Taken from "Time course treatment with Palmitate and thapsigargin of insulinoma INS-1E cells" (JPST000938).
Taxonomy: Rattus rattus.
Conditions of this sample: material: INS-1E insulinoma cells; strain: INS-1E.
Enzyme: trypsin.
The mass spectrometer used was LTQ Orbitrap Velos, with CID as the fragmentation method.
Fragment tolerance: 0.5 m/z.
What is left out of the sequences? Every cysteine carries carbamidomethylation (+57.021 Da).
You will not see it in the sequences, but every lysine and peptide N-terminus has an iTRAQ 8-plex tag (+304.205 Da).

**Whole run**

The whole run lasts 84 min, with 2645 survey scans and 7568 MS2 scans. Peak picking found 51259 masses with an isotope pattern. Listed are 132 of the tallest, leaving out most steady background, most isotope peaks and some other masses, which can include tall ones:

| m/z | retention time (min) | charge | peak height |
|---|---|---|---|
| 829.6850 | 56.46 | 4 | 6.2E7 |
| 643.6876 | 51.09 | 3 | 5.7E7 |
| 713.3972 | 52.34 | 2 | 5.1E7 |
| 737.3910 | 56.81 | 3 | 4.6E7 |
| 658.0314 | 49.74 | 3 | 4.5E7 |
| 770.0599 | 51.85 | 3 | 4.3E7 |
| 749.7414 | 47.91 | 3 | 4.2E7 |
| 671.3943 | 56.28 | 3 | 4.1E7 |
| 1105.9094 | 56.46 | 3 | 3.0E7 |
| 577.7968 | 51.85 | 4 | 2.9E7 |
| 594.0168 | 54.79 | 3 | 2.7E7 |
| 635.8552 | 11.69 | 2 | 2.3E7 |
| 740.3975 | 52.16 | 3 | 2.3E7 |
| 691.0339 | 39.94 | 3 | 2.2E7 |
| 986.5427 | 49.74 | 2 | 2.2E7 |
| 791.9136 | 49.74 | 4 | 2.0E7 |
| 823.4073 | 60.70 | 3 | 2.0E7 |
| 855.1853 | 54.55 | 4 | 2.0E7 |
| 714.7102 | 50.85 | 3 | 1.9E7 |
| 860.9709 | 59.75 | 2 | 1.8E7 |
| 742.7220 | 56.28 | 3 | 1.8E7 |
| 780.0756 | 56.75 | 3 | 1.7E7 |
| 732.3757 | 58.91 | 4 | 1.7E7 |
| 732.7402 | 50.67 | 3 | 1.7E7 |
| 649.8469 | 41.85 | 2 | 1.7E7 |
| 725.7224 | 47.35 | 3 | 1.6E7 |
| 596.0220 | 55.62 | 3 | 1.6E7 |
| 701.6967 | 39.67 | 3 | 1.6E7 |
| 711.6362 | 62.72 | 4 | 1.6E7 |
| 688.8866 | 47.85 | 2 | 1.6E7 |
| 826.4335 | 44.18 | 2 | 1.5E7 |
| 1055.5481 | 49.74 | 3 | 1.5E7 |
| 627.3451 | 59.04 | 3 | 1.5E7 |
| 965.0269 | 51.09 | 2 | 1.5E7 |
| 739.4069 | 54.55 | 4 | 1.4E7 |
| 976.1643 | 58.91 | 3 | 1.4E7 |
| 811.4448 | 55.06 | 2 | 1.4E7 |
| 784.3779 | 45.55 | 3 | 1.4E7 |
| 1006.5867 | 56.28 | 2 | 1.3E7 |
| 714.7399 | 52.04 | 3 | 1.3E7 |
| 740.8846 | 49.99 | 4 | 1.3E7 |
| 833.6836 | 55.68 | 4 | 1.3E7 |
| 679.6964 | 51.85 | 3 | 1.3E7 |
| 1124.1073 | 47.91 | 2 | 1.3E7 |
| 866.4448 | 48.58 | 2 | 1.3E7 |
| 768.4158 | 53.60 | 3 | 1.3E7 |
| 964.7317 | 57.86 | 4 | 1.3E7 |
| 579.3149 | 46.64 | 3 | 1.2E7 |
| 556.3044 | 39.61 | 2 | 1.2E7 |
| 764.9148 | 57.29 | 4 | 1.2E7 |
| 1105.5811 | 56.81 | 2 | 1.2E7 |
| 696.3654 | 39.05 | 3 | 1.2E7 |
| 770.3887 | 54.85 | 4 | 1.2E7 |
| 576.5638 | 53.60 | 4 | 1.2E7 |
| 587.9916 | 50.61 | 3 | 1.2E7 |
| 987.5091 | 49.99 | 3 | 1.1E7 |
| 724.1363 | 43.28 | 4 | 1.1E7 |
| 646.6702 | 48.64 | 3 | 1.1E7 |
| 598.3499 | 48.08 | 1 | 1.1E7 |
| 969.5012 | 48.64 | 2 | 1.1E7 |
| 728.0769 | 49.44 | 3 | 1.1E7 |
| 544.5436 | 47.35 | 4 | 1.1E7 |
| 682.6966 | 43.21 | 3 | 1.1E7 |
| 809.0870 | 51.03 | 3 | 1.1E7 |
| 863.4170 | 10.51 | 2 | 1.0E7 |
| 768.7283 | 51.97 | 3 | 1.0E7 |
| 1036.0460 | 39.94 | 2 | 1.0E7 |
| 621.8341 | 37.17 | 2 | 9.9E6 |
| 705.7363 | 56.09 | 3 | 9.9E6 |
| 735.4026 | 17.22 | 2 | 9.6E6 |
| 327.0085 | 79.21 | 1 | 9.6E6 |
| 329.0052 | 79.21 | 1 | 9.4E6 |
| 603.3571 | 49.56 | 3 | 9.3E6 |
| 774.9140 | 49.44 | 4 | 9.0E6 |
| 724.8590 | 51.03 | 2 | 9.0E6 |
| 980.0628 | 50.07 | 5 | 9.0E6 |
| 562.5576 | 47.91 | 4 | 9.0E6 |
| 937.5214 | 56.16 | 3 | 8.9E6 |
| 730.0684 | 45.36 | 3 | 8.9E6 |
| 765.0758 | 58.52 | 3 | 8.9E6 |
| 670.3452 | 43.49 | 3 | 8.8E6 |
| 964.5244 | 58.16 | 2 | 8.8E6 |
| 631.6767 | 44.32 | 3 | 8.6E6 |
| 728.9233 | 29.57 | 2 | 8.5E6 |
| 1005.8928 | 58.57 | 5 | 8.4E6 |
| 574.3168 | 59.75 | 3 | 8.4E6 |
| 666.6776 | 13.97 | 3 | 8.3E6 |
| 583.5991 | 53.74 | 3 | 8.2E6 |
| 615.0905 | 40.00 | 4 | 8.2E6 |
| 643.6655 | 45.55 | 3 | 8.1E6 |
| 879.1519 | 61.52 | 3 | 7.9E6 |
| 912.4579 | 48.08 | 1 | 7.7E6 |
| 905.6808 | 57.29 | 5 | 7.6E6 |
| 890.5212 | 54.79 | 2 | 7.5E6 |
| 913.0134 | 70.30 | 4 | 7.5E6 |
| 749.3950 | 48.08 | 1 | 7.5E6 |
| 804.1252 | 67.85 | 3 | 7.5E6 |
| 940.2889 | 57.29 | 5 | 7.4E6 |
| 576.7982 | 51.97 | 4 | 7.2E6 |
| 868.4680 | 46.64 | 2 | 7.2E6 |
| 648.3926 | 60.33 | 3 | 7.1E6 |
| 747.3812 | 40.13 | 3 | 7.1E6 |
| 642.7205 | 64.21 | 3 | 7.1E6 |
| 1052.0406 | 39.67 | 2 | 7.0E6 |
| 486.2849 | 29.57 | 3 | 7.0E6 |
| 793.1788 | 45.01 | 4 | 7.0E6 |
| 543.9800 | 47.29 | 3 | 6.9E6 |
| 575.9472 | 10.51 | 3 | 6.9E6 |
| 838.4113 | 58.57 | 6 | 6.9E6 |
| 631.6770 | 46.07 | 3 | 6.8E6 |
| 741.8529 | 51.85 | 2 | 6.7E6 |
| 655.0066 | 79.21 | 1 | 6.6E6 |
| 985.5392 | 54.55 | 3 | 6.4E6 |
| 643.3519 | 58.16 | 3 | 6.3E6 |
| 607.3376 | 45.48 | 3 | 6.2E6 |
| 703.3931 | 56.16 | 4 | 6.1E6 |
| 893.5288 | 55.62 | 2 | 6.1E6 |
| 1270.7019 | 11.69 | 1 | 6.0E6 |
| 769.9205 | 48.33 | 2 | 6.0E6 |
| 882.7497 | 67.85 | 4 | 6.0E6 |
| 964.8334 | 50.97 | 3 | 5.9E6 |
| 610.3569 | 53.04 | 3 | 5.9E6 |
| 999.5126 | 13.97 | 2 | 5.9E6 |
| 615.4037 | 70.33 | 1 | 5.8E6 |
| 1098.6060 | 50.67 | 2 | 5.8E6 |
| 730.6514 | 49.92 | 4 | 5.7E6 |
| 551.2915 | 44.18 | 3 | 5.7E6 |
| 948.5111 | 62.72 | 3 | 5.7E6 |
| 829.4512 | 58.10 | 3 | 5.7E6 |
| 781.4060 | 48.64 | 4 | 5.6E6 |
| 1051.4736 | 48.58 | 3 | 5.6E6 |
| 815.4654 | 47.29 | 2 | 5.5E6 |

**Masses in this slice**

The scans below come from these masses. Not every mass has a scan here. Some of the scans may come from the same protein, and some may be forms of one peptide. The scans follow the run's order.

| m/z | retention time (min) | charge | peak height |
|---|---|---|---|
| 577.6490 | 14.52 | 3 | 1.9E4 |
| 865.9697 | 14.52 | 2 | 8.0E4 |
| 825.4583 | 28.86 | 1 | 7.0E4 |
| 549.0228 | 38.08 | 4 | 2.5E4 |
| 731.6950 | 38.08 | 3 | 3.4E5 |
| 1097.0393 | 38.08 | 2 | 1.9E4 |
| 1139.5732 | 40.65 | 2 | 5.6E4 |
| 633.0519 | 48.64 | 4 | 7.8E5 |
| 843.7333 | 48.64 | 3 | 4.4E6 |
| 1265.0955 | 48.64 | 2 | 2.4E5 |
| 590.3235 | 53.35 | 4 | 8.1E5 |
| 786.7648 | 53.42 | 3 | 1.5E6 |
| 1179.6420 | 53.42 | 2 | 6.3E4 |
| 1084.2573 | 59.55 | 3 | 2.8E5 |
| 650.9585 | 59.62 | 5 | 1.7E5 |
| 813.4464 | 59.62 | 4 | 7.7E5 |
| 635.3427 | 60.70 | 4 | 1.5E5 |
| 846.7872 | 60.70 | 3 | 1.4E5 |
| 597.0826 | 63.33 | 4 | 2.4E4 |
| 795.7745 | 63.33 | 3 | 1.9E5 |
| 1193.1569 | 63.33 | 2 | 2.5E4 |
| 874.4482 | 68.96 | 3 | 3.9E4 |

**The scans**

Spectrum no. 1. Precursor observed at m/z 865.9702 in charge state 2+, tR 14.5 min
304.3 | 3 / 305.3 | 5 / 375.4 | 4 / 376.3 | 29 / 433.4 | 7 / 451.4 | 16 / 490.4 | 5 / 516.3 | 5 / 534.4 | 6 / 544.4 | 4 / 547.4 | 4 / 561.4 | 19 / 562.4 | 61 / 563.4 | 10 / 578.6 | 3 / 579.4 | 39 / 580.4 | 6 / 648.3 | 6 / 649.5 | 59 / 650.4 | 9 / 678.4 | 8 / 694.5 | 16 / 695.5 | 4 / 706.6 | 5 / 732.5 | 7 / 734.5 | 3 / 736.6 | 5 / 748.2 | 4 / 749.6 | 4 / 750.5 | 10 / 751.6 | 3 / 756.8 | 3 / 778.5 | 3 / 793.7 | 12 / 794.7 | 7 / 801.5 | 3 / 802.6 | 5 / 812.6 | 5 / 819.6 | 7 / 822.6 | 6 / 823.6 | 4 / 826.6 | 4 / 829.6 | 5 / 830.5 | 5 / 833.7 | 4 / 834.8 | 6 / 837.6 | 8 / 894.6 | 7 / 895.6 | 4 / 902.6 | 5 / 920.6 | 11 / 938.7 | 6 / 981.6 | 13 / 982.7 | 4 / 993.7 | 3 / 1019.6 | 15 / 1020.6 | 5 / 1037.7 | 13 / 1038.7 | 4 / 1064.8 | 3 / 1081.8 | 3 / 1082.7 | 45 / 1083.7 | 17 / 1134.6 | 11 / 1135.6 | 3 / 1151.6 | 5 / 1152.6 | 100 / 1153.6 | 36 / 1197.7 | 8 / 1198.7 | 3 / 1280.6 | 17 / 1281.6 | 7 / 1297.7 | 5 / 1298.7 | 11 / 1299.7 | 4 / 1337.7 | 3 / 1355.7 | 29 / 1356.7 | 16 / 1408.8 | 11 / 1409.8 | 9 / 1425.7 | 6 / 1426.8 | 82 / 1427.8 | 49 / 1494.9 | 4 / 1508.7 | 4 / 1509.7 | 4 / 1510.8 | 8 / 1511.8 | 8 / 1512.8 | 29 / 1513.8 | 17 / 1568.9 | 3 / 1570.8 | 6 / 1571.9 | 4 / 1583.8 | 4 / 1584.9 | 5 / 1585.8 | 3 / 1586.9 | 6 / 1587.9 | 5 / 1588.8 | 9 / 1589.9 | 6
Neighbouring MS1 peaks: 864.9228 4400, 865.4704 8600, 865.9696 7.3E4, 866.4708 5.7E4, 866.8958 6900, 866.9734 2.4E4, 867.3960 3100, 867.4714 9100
Likeliest peptide: AGTDTSTVDQK - almost certain
Interpreted peaks: y1 = 451.4; y2 = 579.4; y3 = 694.5; y4 = 793.7; y5 = 894.6; y6 = 981.6; y7 = 1082.7; y8 = 1197.7; y9 = 1298.7; y10 = 1355.7; y10(2+) = 678.4; b1 = 376.3; b3 = 534.4; b4 = 649.5; b5 = 750.5; b6 = 837.6; b7 = 938.7; b8 = 1037.7; b9 = 1152.6; b10 = 1280.6; y2-H2O = 561.4; y2-NH3 = 562.4; y7-H2O = 1064.8; b3-H2O = 516.3; b5-H2O = 732.5; b6-H2O = 819.6; b7-H2O = 920.6; b8-H2O = 1019.6; b9-H2O = 1134.6; y2-NH3 isotope = 563.4; y2 isotope = 580.4; b4 isotope = 650.4; y3 isotope = 695.5; b5 isotope = 751.6; y4 isotope = 794.7; y5 isotope = 895.6; y6 isotope = 982.7; b8-H2O isotope = 1020.6; b8 isotope = 1038.7; y7 isotope = 1083.7; b9-H2O isotope = 1135.6; b9 isotope = 1153.6; y8 isotope = 1198.7; b10 isotope = 1281.6; y9 isotope = 1299.7; y10 isotope = 1356.7

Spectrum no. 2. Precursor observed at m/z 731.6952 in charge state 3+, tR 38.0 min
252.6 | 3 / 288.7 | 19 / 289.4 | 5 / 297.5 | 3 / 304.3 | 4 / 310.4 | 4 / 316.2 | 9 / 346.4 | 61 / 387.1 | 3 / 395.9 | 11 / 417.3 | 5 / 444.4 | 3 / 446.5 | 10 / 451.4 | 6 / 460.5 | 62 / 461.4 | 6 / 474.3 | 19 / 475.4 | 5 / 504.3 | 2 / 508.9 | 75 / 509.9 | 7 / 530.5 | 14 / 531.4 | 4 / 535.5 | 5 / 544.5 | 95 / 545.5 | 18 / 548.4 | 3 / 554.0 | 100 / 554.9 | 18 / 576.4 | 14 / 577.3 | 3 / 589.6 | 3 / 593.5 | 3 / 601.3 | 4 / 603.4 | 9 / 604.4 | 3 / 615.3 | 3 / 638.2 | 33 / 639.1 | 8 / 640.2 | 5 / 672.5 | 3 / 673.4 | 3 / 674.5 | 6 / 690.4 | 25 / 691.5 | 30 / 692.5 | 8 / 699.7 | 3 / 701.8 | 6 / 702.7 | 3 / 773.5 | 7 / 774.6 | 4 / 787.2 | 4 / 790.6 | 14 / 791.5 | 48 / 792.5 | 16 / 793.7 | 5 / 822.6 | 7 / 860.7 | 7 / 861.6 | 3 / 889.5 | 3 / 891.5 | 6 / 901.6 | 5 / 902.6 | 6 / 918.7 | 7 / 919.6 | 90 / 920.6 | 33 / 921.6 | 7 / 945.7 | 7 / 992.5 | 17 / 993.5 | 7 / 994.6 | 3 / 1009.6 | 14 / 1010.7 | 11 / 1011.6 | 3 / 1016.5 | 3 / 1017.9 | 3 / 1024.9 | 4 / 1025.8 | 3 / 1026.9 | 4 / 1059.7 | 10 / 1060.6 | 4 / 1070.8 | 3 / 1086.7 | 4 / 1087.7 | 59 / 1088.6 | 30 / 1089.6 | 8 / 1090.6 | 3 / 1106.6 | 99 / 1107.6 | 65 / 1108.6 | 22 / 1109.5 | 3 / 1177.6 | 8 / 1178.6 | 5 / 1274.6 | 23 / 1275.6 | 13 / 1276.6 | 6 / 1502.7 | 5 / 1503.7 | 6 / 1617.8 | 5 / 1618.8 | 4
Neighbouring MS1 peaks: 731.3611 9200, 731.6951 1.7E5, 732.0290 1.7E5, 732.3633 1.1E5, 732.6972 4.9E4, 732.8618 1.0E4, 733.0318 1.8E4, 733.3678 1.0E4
Likeliest peptide: RDDVEPAPW[Dioxidation]TSEGIER - highly likely
Interpreted peaks: y2 = 304.3; y3 = 417.3; y4 = 474.3; y5 = 603.4; y6 = 690.4; y7 = 791.5; y8 = 1009.6; y9 = 1106.6; y9(2+) = 554.0; y10 = 1177.6; y10(2+) = 589.6; y11 = 1274.6; y11(2+) = 638.2; y13 = 1502.7; y14 = 1617.8; b2 = 576.4; b2(2+) = 288.7; b3 = 691.5; b3(2+) = 346.4; b4 = 790.6; b4(2+) = 395.9; b5 = 919.6; b5(2+) = 460.5; b6(2+) = 508.9; b7 = 1087.7; b7(2+) = 544.5; b12(2+) = 860.7; b14(2+) = 945.7; y6-H2O = 672.5; y8-NH3 = 992.5; b3-NH3 = 674.5; b5-H2O = 901.6; b5-NH3 = 902.6; a2 = 548.4; a5 = 891.5; a7 = 1059.7; y4 isotope = 475.4; b2 isotope = 577.3; y5 isotope = 604.4; b3 isotope = 692.5; y7 isotope = 792.5; b5 isotope = 920.6; y8-NH3 isotope = 993.5; y8 isotope = 1010.7; b7 isotope = 1088.6; y9 isotope = 1107.6; y10 isotope = 1178.6; y11 isotope = 1275.6; y14 isotope = 1618.8

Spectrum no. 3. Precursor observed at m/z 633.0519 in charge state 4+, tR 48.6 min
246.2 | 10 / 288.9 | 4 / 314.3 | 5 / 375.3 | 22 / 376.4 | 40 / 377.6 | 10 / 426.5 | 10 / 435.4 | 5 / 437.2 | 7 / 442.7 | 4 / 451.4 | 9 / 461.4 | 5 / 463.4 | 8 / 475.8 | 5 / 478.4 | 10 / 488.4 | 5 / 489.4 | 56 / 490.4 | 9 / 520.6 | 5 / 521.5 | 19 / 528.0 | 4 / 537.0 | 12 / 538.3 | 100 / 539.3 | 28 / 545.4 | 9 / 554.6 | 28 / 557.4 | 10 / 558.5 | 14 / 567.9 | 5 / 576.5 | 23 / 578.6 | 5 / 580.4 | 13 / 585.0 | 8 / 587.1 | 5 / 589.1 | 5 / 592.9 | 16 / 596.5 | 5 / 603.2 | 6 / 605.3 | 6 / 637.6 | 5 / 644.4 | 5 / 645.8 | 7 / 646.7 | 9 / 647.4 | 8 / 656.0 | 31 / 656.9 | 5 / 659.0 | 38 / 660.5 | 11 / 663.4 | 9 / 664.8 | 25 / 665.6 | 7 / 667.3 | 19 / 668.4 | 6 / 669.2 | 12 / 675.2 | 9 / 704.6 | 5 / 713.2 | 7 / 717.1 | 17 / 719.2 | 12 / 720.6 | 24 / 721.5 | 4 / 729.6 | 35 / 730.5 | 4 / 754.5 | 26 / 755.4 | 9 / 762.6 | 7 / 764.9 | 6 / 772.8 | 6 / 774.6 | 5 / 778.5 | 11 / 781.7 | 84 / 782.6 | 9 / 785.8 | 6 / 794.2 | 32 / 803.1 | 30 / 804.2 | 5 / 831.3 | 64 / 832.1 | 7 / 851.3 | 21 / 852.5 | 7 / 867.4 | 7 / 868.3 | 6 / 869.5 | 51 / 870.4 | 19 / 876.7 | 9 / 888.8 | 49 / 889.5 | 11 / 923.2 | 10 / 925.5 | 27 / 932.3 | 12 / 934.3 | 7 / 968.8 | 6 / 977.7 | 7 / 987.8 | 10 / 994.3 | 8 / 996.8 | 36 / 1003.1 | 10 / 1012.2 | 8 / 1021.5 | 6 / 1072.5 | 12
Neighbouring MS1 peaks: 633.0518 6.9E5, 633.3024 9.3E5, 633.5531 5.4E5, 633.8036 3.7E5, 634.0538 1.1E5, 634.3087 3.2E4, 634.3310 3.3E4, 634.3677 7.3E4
Likeliest peptide: AISSDM[Oxidation]FFGREVDSEYEAR - almost certain
Interpreted peaks: y2 = 246.2; y3 = 375.3; y4 = 538.3; y5 = 667.3; y6 = 754.5; y7 = 869.5; y11(2+) = 656.0; y12(2+) = 729.6; y13(2+) = 803.1; y14(2+) = 876.7; y14(3+) = 585.0; y16(2+) = 977.7; b1 = 376.4; b2 = 489.4; b3 = 576.5; b5 = 778.5; b7 = 1072.5; b10(2+) = 717.1; b11(2+) = 781.7; b12(2+) = 831.3; b13(2+) = 888.8; b14(2+) = 932.3; b15(2+) = 996.8; b3-H2O = 558.5; b14-H2O(2+) = 923.2; a2 = 461.4; b1 isotope = 377.6; b2 isotope = 490.4; y4 isotope = 539.3; y5 isotope = 668.4; y6 isotope = 755.4; y7 isotope = 870.4

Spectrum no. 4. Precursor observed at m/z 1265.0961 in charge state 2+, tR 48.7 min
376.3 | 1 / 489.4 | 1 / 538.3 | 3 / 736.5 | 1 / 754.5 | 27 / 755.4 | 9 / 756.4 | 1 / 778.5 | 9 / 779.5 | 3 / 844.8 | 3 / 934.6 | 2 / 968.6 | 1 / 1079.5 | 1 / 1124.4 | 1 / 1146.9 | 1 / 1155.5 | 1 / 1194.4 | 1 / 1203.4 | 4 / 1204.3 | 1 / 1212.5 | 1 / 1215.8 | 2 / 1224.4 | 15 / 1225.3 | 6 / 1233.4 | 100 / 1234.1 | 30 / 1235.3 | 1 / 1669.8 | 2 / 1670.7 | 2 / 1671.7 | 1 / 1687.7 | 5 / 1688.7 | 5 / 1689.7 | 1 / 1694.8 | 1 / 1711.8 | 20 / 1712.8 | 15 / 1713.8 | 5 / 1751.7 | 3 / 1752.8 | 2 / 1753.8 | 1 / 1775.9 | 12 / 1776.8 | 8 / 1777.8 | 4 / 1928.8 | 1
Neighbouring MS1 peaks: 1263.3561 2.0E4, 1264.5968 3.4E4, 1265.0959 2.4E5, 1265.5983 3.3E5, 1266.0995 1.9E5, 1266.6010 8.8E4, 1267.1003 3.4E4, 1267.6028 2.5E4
Same neutral mass as scan 3, at another charge and at about the same time. The peaks in common include scan 3's b2, b5, y4 and y6.
Likeliest peptide: AISSDM[Oxidation]FFGREVDSEYEAR - highly likely
Interpreted peaks: y4 = 538.3; y6 = 754.5; y14 = 1751.7; b2 = 489.4; b5 = 778.5; b13 = 1775.9; y9-H2O = 1079.5; y6 isotope = 755.4; b5 isotope = 779.5; y14 isotope = 1752.8; b13 isotope = 1776.8

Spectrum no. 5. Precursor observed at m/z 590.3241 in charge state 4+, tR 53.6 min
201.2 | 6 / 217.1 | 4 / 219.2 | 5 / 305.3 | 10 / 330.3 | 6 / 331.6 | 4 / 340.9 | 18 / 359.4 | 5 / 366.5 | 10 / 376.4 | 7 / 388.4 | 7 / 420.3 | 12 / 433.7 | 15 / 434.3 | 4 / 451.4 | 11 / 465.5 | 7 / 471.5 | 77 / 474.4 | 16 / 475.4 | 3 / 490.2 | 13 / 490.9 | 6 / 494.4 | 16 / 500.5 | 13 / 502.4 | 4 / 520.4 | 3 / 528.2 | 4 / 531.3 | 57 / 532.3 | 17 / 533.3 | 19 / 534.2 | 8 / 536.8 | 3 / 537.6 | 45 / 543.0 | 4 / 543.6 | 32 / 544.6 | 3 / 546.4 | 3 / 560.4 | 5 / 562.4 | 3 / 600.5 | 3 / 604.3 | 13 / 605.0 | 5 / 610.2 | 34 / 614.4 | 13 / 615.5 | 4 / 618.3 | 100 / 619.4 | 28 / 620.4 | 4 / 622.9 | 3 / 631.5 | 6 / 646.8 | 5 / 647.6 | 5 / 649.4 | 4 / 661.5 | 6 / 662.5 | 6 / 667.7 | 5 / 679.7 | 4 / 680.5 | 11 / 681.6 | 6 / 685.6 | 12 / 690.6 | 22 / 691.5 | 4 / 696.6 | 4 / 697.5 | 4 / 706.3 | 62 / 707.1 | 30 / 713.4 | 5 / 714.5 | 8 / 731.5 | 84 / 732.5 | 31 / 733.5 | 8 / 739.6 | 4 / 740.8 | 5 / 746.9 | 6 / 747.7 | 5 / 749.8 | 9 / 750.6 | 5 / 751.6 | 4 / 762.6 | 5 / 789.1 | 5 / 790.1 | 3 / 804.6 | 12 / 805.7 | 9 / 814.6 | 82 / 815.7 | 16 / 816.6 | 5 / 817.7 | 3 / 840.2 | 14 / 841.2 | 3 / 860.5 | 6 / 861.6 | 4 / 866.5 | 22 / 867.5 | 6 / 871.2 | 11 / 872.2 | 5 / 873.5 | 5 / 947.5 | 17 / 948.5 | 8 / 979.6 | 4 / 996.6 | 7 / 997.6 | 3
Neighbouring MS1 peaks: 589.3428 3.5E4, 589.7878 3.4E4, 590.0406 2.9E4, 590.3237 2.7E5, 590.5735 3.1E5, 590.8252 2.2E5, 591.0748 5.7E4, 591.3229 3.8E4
Likeliest peptide: DLM[Oxidation]ADLKSEISGDLAR - almost certain
Interpreted peaks: y3 = 359.4; y5 = 531.3; y6 = 618.3; y7 = 731.5; y7(2+) = 366.5; y8 = 860.5; y9 = 947.5; y10(2+) = 690.6; y12(2+) = 804.6; y13(2+) = 840.2; b1 = 420.3; b2 = 533.3; b3 = 680.5; b3(2+) = 340.9; b5 = 866.5; b6 = 979.6; b7(2+) = 706.3; b8(2+) = 749.8; b9(2+) = 814.6; b10(2+) = 871.2; y9(2+) or y4 = 474.4; y5 isotope = 532.3; b2 isotope = 534.2; y6 isotope = 619.4; b3 isotope = 681.6; y7 isotope = 732.5; y8 isotope = 861.6; b5 isotope = 867.5; y9 isotope = 948.5

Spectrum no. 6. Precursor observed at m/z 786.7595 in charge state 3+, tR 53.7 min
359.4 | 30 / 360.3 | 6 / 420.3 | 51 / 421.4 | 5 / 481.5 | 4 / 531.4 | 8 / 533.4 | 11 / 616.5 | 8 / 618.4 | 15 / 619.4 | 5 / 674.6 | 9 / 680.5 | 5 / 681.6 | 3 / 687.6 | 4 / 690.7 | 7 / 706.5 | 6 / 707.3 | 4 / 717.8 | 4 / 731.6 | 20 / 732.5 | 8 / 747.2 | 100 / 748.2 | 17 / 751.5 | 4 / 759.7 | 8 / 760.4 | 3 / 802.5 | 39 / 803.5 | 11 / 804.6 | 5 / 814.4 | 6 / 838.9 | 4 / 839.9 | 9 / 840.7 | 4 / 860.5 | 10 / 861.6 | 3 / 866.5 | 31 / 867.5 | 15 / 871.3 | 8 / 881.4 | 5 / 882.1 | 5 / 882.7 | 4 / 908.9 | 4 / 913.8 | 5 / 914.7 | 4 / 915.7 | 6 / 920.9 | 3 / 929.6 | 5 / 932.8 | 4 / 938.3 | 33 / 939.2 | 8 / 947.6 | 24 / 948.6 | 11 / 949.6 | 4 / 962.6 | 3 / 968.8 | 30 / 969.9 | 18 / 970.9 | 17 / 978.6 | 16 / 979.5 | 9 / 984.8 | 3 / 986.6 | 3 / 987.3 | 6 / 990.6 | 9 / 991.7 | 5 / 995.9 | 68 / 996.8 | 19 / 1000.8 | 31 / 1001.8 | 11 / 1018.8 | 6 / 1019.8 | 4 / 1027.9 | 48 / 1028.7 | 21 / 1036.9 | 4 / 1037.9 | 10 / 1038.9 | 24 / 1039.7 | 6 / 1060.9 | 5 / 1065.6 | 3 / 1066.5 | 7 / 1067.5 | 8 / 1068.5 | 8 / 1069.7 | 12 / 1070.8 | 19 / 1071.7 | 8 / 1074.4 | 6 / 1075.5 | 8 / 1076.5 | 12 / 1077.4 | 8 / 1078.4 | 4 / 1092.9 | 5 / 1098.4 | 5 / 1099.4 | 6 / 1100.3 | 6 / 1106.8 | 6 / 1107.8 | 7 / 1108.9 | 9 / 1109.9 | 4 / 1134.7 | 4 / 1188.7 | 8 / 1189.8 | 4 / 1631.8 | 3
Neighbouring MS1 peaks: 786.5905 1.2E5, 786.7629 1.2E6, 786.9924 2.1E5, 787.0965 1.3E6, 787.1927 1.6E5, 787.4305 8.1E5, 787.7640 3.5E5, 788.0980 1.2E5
Same neutral mass as scan 5, at another charge and at about the same time. The peaks in common include scan 5's b10(2+), y3, y5, y6, y7, y8, y9 and y13(2+).
Likeliest peptide: DLM[Oxidation]ADLKSEISGDLAR - almost certain
Interpreted peaks: y3 = 359.4; y5 = 531.4; y6 = 618.4; y7 = 731.6; y8 = 860.5; y9 = 947.6; y11(2+) = 747.2; y13(2+) = 839.9; y14(2+) = 913.8; b1 = 420.3; b2 = 533.4; b3 = 680.5; b4 = 751.5; b5 = 866.5; b7(2+) = 706.5; b10(2+) = 871.3; b13(2+) = 1000.8; b15(2+) = 1092.9; y3 isotope = 360.3; b1 isotope = 421.4; y6 isotope = 619.4; y7 isotope = 732.5; y8 isotope = 861.6; b5 isotope = 867.5; y9 isotope = 948.6

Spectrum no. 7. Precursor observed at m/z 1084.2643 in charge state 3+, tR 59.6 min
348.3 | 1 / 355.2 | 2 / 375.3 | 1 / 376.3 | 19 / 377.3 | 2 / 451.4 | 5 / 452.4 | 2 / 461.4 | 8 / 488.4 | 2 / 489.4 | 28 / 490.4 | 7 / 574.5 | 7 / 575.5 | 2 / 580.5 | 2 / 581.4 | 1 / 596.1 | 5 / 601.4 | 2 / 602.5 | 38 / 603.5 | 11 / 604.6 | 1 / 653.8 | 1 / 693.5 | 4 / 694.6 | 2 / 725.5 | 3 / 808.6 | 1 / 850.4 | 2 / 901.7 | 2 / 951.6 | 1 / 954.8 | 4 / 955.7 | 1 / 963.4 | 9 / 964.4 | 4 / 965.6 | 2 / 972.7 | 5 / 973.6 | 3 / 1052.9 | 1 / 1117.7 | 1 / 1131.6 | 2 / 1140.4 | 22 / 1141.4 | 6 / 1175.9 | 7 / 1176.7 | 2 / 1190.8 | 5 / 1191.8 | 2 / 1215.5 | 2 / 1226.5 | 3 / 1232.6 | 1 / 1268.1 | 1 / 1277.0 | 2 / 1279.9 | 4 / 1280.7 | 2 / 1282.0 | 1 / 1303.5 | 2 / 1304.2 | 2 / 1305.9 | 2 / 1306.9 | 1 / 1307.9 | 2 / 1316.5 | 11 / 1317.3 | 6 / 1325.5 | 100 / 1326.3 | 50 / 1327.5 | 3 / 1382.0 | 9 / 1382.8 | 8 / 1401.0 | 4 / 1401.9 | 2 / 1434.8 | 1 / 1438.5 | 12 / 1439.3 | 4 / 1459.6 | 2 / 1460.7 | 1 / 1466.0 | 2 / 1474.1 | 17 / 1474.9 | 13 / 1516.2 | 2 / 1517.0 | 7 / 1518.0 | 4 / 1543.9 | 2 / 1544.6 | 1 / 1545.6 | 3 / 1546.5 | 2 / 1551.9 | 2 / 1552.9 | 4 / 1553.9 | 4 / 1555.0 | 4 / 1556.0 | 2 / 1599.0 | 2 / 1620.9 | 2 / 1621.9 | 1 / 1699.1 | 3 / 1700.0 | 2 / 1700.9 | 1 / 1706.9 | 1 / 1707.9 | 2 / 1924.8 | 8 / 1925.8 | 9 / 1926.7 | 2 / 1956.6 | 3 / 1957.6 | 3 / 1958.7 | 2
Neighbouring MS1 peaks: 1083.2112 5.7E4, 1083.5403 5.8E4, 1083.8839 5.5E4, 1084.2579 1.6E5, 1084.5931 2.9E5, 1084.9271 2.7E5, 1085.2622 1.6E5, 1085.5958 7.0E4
Likeliest peptide: ALIPTTAPQEPETYEDIIRDIEK - highly likely
Interpreted peaks: y1 = 451.4; y3 = 693.5; y7 = 1190.8; y7(2+) = 596.1; y11 = 1699.1; y13(2+) = 963.4; y16(2+) = 1140.4; y17(2+) = 1175.9; y20(2+) = 1325.5; y21(2+) = 1382.0; y22(2+) = 1438.5; b1 = 376.3; b2 = 489.4; b3 = 602.5; b7 = 972.7; b12 = 1552.9; b20(2+) = 1279.9; b22(2+) = 1401.0; y20-H2O(2+) = 1316.5; a2 = 461.4; a3 = 574.5; b1 isotope = 377.3; y1 isotope = 452.4; b2 isotope = 490.4; b3 isotope = 603.5; y3 isotope = 694.6; y7 isotope = 1191.8; b12 isotope = 1553.9; y11 isotope = 1700.0

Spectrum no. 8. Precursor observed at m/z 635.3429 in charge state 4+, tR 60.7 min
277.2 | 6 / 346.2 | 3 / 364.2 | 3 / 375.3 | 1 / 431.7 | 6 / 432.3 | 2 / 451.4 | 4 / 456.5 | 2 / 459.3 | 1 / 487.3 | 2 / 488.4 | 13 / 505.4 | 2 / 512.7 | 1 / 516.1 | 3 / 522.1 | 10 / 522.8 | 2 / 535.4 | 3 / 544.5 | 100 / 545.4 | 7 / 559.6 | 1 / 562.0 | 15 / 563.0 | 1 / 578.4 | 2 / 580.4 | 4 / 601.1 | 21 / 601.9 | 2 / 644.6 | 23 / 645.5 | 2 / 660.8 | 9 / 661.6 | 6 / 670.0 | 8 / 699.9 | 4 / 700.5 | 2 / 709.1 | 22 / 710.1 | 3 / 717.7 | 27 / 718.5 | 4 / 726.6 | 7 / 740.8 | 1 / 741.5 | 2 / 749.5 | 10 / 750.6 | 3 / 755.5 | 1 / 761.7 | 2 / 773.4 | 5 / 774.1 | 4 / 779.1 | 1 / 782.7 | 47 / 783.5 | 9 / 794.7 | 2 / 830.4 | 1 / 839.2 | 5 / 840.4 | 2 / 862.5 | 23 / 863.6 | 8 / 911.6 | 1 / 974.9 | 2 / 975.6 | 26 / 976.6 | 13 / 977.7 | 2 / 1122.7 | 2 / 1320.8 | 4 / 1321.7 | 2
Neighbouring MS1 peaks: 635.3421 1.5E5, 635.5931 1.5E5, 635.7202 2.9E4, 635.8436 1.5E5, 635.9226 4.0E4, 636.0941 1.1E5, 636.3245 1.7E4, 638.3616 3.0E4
Likeliest peptide: SLEDLIFESLPEDASHK - almost certain
Interpreted peaks: y1 = 451.4; y7(2+) = 544.5; y8(2+) = 601.1; y9(2+) = 644.6; y10(2+) = 709.1; y11(2+) = 782.7; y11(3+) = 522.1; y12(2+) = 839.2; b4 = 749.5; b5 = 862.5; b6 = 975.6; b7(2+) = 562.0; b9(2+) = 670.0; b10(2+) = 726.6; b9-H2O = 1320.8; b9-H2O(2+) = 660.8; b10-H2O(2+) = 717.7; a1 = 364.2; b6(2+) or b2-NH3 = 488.4; b4 isotope = 750.6; b5 isotope = 863.6; b6 isotope = 976.6; b9-H2O isotope = 1321.7

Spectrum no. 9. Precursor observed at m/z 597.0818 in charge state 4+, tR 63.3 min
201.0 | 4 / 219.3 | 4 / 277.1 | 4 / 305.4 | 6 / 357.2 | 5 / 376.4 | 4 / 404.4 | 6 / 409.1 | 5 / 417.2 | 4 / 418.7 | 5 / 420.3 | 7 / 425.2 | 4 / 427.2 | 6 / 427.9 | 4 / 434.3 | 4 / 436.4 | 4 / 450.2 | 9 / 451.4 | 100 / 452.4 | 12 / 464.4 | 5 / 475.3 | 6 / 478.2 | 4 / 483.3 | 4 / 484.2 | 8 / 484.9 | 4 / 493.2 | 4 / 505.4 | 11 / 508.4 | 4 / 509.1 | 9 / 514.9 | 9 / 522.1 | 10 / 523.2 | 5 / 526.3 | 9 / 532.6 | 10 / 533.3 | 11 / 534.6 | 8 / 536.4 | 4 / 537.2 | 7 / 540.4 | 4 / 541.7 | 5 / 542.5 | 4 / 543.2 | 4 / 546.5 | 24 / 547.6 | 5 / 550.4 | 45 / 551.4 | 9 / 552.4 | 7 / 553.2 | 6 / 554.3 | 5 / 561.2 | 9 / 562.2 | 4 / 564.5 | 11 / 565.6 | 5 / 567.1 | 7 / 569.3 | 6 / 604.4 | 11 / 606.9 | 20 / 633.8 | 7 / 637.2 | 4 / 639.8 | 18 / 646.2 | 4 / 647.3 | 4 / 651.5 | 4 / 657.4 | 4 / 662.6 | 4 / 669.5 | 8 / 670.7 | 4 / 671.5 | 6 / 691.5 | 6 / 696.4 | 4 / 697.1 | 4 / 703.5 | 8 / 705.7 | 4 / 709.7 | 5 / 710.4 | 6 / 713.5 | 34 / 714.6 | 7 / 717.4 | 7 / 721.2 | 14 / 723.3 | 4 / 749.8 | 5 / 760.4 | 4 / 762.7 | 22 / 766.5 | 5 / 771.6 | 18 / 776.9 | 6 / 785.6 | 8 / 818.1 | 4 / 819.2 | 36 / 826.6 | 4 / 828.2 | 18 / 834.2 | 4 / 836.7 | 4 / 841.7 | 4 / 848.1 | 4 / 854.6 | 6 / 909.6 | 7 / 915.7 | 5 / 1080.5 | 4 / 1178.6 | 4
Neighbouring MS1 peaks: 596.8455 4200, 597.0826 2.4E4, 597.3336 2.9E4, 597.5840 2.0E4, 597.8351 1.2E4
Likeliest peptide: DLGTYINDYVTLYVK - almost certain
Interpreted peaks: y1 = 451.4; y2 = 550.4; y3 = 713.5; y4 = 826.6; b1 = 420.3; b2 = 533.3; b4 = 691.5; b10-H2O(2+) = 721.2; b11-H2O(2+) = 771.6; b12-H2O(2+) = 828.2; a2 = 505.4; y1 isotope = 452.4; y2 isotope = 551.4; y3 isotope = 714.6

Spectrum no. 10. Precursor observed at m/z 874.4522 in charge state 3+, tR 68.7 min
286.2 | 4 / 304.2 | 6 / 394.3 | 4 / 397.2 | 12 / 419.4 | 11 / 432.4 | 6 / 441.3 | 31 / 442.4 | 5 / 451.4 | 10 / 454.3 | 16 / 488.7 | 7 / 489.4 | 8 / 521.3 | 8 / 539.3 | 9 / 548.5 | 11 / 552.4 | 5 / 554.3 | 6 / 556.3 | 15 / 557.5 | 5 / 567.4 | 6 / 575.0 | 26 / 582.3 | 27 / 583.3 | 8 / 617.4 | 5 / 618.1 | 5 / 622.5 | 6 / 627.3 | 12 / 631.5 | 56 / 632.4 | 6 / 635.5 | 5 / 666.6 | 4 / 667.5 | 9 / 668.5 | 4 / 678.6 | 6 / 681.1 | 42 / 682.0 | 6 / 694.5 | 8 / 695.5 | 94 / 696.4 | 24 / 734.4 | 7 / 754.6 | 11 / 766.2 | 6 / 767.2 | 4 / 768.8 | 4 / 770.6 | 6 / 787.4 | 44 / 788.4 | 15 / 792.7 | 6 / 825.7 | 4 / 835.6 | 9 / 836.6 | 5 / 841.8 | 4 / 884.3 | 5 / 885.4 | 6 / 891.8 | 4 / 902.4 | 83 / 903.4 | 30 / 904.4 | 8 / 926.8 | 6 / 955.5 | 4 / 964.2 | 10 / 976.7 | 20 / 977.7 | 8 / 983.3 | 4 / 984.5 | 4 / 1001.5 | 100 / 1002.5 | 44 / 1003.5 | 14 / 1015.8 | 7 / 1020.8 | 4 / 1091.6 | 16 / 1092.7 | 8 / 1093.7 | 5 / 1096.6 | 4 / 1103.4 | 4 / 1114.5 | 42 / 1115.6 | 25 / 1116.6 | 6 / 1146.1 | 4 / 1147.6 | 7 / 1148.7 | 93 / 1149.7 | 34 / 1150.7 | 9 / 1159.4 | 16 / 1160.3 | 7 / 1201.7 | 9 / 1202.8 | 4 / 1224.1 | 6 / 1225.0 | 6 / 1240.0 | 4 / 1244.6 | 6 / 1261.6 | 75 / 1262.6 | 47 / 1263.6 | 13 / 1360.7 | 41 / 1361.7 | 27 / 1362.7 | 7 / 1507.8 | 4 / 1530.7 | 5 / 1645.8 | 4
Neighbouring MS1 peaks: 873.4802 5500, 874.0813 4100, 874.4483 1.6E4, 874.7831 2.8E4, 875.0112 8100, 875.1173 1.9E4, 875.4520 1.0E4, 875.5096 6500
Likeliest peptide: NYLPAIN[Deamidated]GIVFLVDCADHER - almost certain
Interpreted peaks: y2 = 304.2; y3 = 441.3; y4 = 556.3; y5 = 627.3; y6 = 787.4; y6(2+) = 394.3; y7 = 902.4; y8 = 1001.5; y9 = 1114.5; y10 = 1261.6; y10(2+) = 631.5; y11 = 1360.7; y11(3+) = 454.3; y13 = 1530.7; y14 = 1645.8; y17(2+) = 964.2; b1 = 419.4; b2 = 582.3; b3 = 695.5; b6 = 976.7; b7 = 1091.6; b8 = 1148.7; b8(2+) = 575.0; b11 = 1507.8; b11(2+) = 754.6; b18(2+) = 1159.4; b19(2+) = 1224.1; y2-H2O = 286.2; y4-NH3 = 539.3; y7-H2O = 884.3; y7-NH3 = 885.4; y9-H2O = 1096.6; a2 = 554.3; a3 = 667.5; a5 = 835.6; b10(2+) or y11(2+) = 681.1; y3 isotope = 442.4; y4 isotope = 557.5; b2 isotope = 583.3; b3 isotope = 696.4; y6 isotope = 788.4; y7 isotope = 903.4; b6 isotope = 977.7; y8 isotope = 1002.5; b7 isotope = 1092.7; y9 isotope = 1115.6; b8 isotope = 1149.7; y10 isotope = 1262.6; y11 isotope = 1361.7

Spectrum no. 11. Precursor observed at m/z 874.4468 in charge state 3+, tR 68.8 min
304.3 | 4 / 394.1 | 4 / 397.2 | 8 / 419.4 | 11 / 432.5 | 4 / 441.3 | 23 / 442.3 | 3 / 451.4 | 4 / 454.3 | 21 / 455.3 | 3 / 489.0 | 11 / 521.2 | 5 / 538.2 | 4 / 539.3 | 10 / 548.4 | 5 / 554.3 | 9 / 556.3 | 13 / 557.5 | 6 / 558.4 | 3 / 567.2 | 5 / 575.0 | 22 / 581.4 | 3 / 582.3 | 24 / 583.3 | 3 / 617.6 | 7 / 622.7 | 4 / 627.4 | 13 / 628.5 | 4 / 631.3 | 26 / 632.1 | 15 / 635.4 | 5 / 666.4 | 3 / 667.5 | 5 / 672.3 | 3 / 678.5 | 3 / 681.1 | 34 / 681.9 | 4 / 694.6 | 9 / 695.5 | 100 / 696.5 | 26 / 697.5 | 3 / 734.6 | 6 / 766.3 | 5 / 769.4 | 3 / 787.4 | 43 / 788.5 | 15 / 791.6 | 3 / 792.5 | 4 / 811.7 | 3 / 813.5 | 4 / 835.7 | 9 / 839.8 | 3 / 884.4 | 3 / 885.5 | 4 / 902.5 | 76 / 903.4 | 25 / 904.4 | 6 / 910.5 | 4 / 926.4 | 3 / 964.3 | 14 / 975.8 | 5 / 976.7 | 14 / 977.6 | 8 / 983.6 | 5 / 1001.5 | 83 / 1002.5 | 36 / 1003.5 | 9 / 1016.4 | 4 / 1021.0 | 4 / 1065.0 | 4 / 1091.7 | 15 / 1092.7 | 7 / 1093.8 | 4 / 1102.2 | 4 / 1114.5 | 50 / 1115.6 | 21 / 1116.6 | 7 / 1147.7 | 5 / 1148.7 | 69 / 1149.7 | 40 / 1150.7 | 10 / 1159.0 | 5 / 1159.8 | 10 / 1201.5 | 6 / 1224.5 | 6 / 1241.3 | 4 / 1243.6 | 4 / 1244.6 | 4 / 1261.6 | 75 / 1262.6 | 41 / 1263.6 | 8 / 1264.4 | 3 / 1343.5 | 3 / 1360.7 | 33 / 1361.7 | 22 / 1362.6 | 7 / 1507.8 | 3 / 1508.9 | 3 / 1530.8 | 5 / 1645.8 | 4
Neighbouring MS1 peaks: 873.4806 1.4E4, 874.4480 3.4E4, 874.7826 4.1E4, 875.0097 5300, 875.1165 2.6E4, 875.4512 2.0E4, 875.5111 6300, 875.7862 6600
The same precursor as scan 10 and at about the same time. Shared peaks include scan 10's y9, y10, y10(2+), y11, y11(3+), y13, y14 and y17(2+).
Likeliest peptide: NYLPAIN[Deamidated]GIVFLVDCADHER - almost certain
Interpreted peaks: y2 = 304.3; y3 = 441.3; y4 = 556.3; y5 = 627.4; y6 = 787.4; y7 = 902.5; y8 = 1001.5; y9 = 1114.5; y10 = 1261.6; y10(2+) = 631.3; y11 = 1360.7; y11(3+) = 454.3; y13 = 1530.8; y14 = 1645.8; y17(2+) = 964.3; y19(2+) = 1102.2; b1 = 419.4; b2 = 582.3; b3 = 695.5; b4 = 792.5; b6 = 976.7; b6(2+) = 489.0; b7 = 1091.7; b8 = 1148.7; b8(2+) = 575.0; b11 = 1507.8; b18(2+) = 1159.8; y4-NH3 = 539.3; y6-H2O = 769.4; y7-H2O = 884.4; y8-H2O = 983.6; b3-NH3 = 678.5; a2 = 554.3; a3 = 667.5; a5 = 835.7; y11(2+) or b10(2+) = 681.1; y3 isotope = 442.3; b2 isotope = 583.3; y5 isotope = 628.5; b3 isotope = 696.5; y6 isotope = 788.5; y7 isotope = 903.4; b6 isotope = 977.6; y8 isotope = 1002.5; b7 isotope = 1092.7; y9 isotope = 1115.6; b8 isotope = 1149.7; y10 isotope = 1262.6; y11 isotope = 1361.7; b11 isotope = 1508.9

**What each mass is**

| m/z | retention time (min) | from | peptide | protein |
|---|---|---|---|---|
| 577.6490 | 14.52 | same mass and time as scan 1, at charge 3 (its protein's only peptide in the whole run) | AGTDTSTVDQK | Haus7 (rests on one peptide) |
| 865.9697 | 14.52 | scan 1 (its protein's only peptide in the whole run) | AGTDTSTVDQK | Haus7 (rests on one peptide) |
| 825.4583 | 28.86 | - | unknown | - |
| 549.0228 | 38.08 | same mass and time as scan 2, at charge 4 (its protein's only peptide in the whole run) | RDDVEPAPW[Dioxidation]TSEGIER | Uhrf2 (rests on one peptide) |
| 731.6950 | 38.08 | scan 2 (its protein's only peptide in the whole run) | RDDVEPAPW[Dioxidation]TSEGIER | Uhrf2 (rests on one peptide) |
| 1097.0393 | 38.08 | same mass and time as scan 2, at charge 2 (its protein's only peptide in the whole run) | RDDVEPAPW[Dioxidation]TSEGIER | Uhrf2 (rests on one peptide) |
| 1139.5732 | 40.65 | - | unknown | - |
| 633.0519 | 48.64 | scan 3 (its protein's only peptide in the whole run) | AISSDM[Oxidation]FFGREVDSEYEAR | Arfgap2 (rests on one peptide) |
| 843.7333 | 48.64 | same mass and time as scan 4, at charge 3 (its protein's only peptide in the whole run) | AISSDM[Oxidation]FFGREVDSEYEAR | Arfgap2 (rests on one peptide) |
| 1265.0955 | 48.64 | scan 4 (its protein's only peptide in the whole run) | AISSDM[Oxidation]FFGREVDSEYEAR | Arfgap2 (rests on one peptide) |
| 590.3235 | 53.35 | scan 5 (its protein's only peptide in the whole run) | DLM[Oxidation]ADLKSEISGDLAR | Anxa6 (rests on one peptide) |
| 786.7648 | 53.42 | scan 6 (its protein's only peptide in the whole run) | DLM[Oxidation]ADLKSEISGDLAR | Anxa6 (rests on one peptide) |
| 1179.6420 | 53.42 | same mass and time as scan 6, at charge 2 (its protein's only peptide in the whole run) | DLM[Oxidation]ADLKSEISGDLAR | Anxa6 (rests on one peptide) |
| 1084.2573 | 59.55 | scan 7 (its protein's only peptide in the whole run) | ALIPTTAPQEPETYEDIIRDIEK | Ddc (rests on one peptide) |
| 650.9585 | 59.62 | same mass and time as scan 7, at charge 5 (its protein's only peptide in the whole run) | ALIPTTAPQEPETYEDIIRDIEK | Ddc (rests on one peptide) |
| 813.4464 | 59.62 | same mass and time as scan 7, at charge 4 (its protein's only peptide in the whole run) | ALIPTTAPQEPETYEDIIRDIEK | Ddc (rests on one peptide) |
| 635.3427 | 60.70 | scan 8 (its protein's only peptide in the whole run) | SLEDLIFESLPEDASHK | Ate1 (rests on one peptide) |
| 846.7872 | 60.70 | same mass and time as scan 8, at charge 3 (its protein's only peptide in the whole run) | SLEDLIFESLPEDASHK | Ate1 (rests on one peptide) |
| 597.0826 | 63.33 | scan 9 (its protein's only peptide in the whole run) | DLGTYINDYVTLYVK | Manba (rests on one peptide) |
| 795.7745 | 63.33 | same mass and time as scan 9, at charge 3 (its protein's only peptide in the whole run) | DLGTYINDYVTLYVK | Manba (rests on one peptide) |
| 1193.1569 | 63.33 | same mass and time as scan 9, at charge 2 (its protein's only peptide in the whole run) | DLGTYINDYVTLYVK | Manba (rests on one peptide) |
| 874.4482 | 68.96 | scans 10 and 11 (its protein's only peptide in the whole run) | NYLPAIN[Deamidated]GIVFLVDCADHER | Sar1b (rests on one peptide) |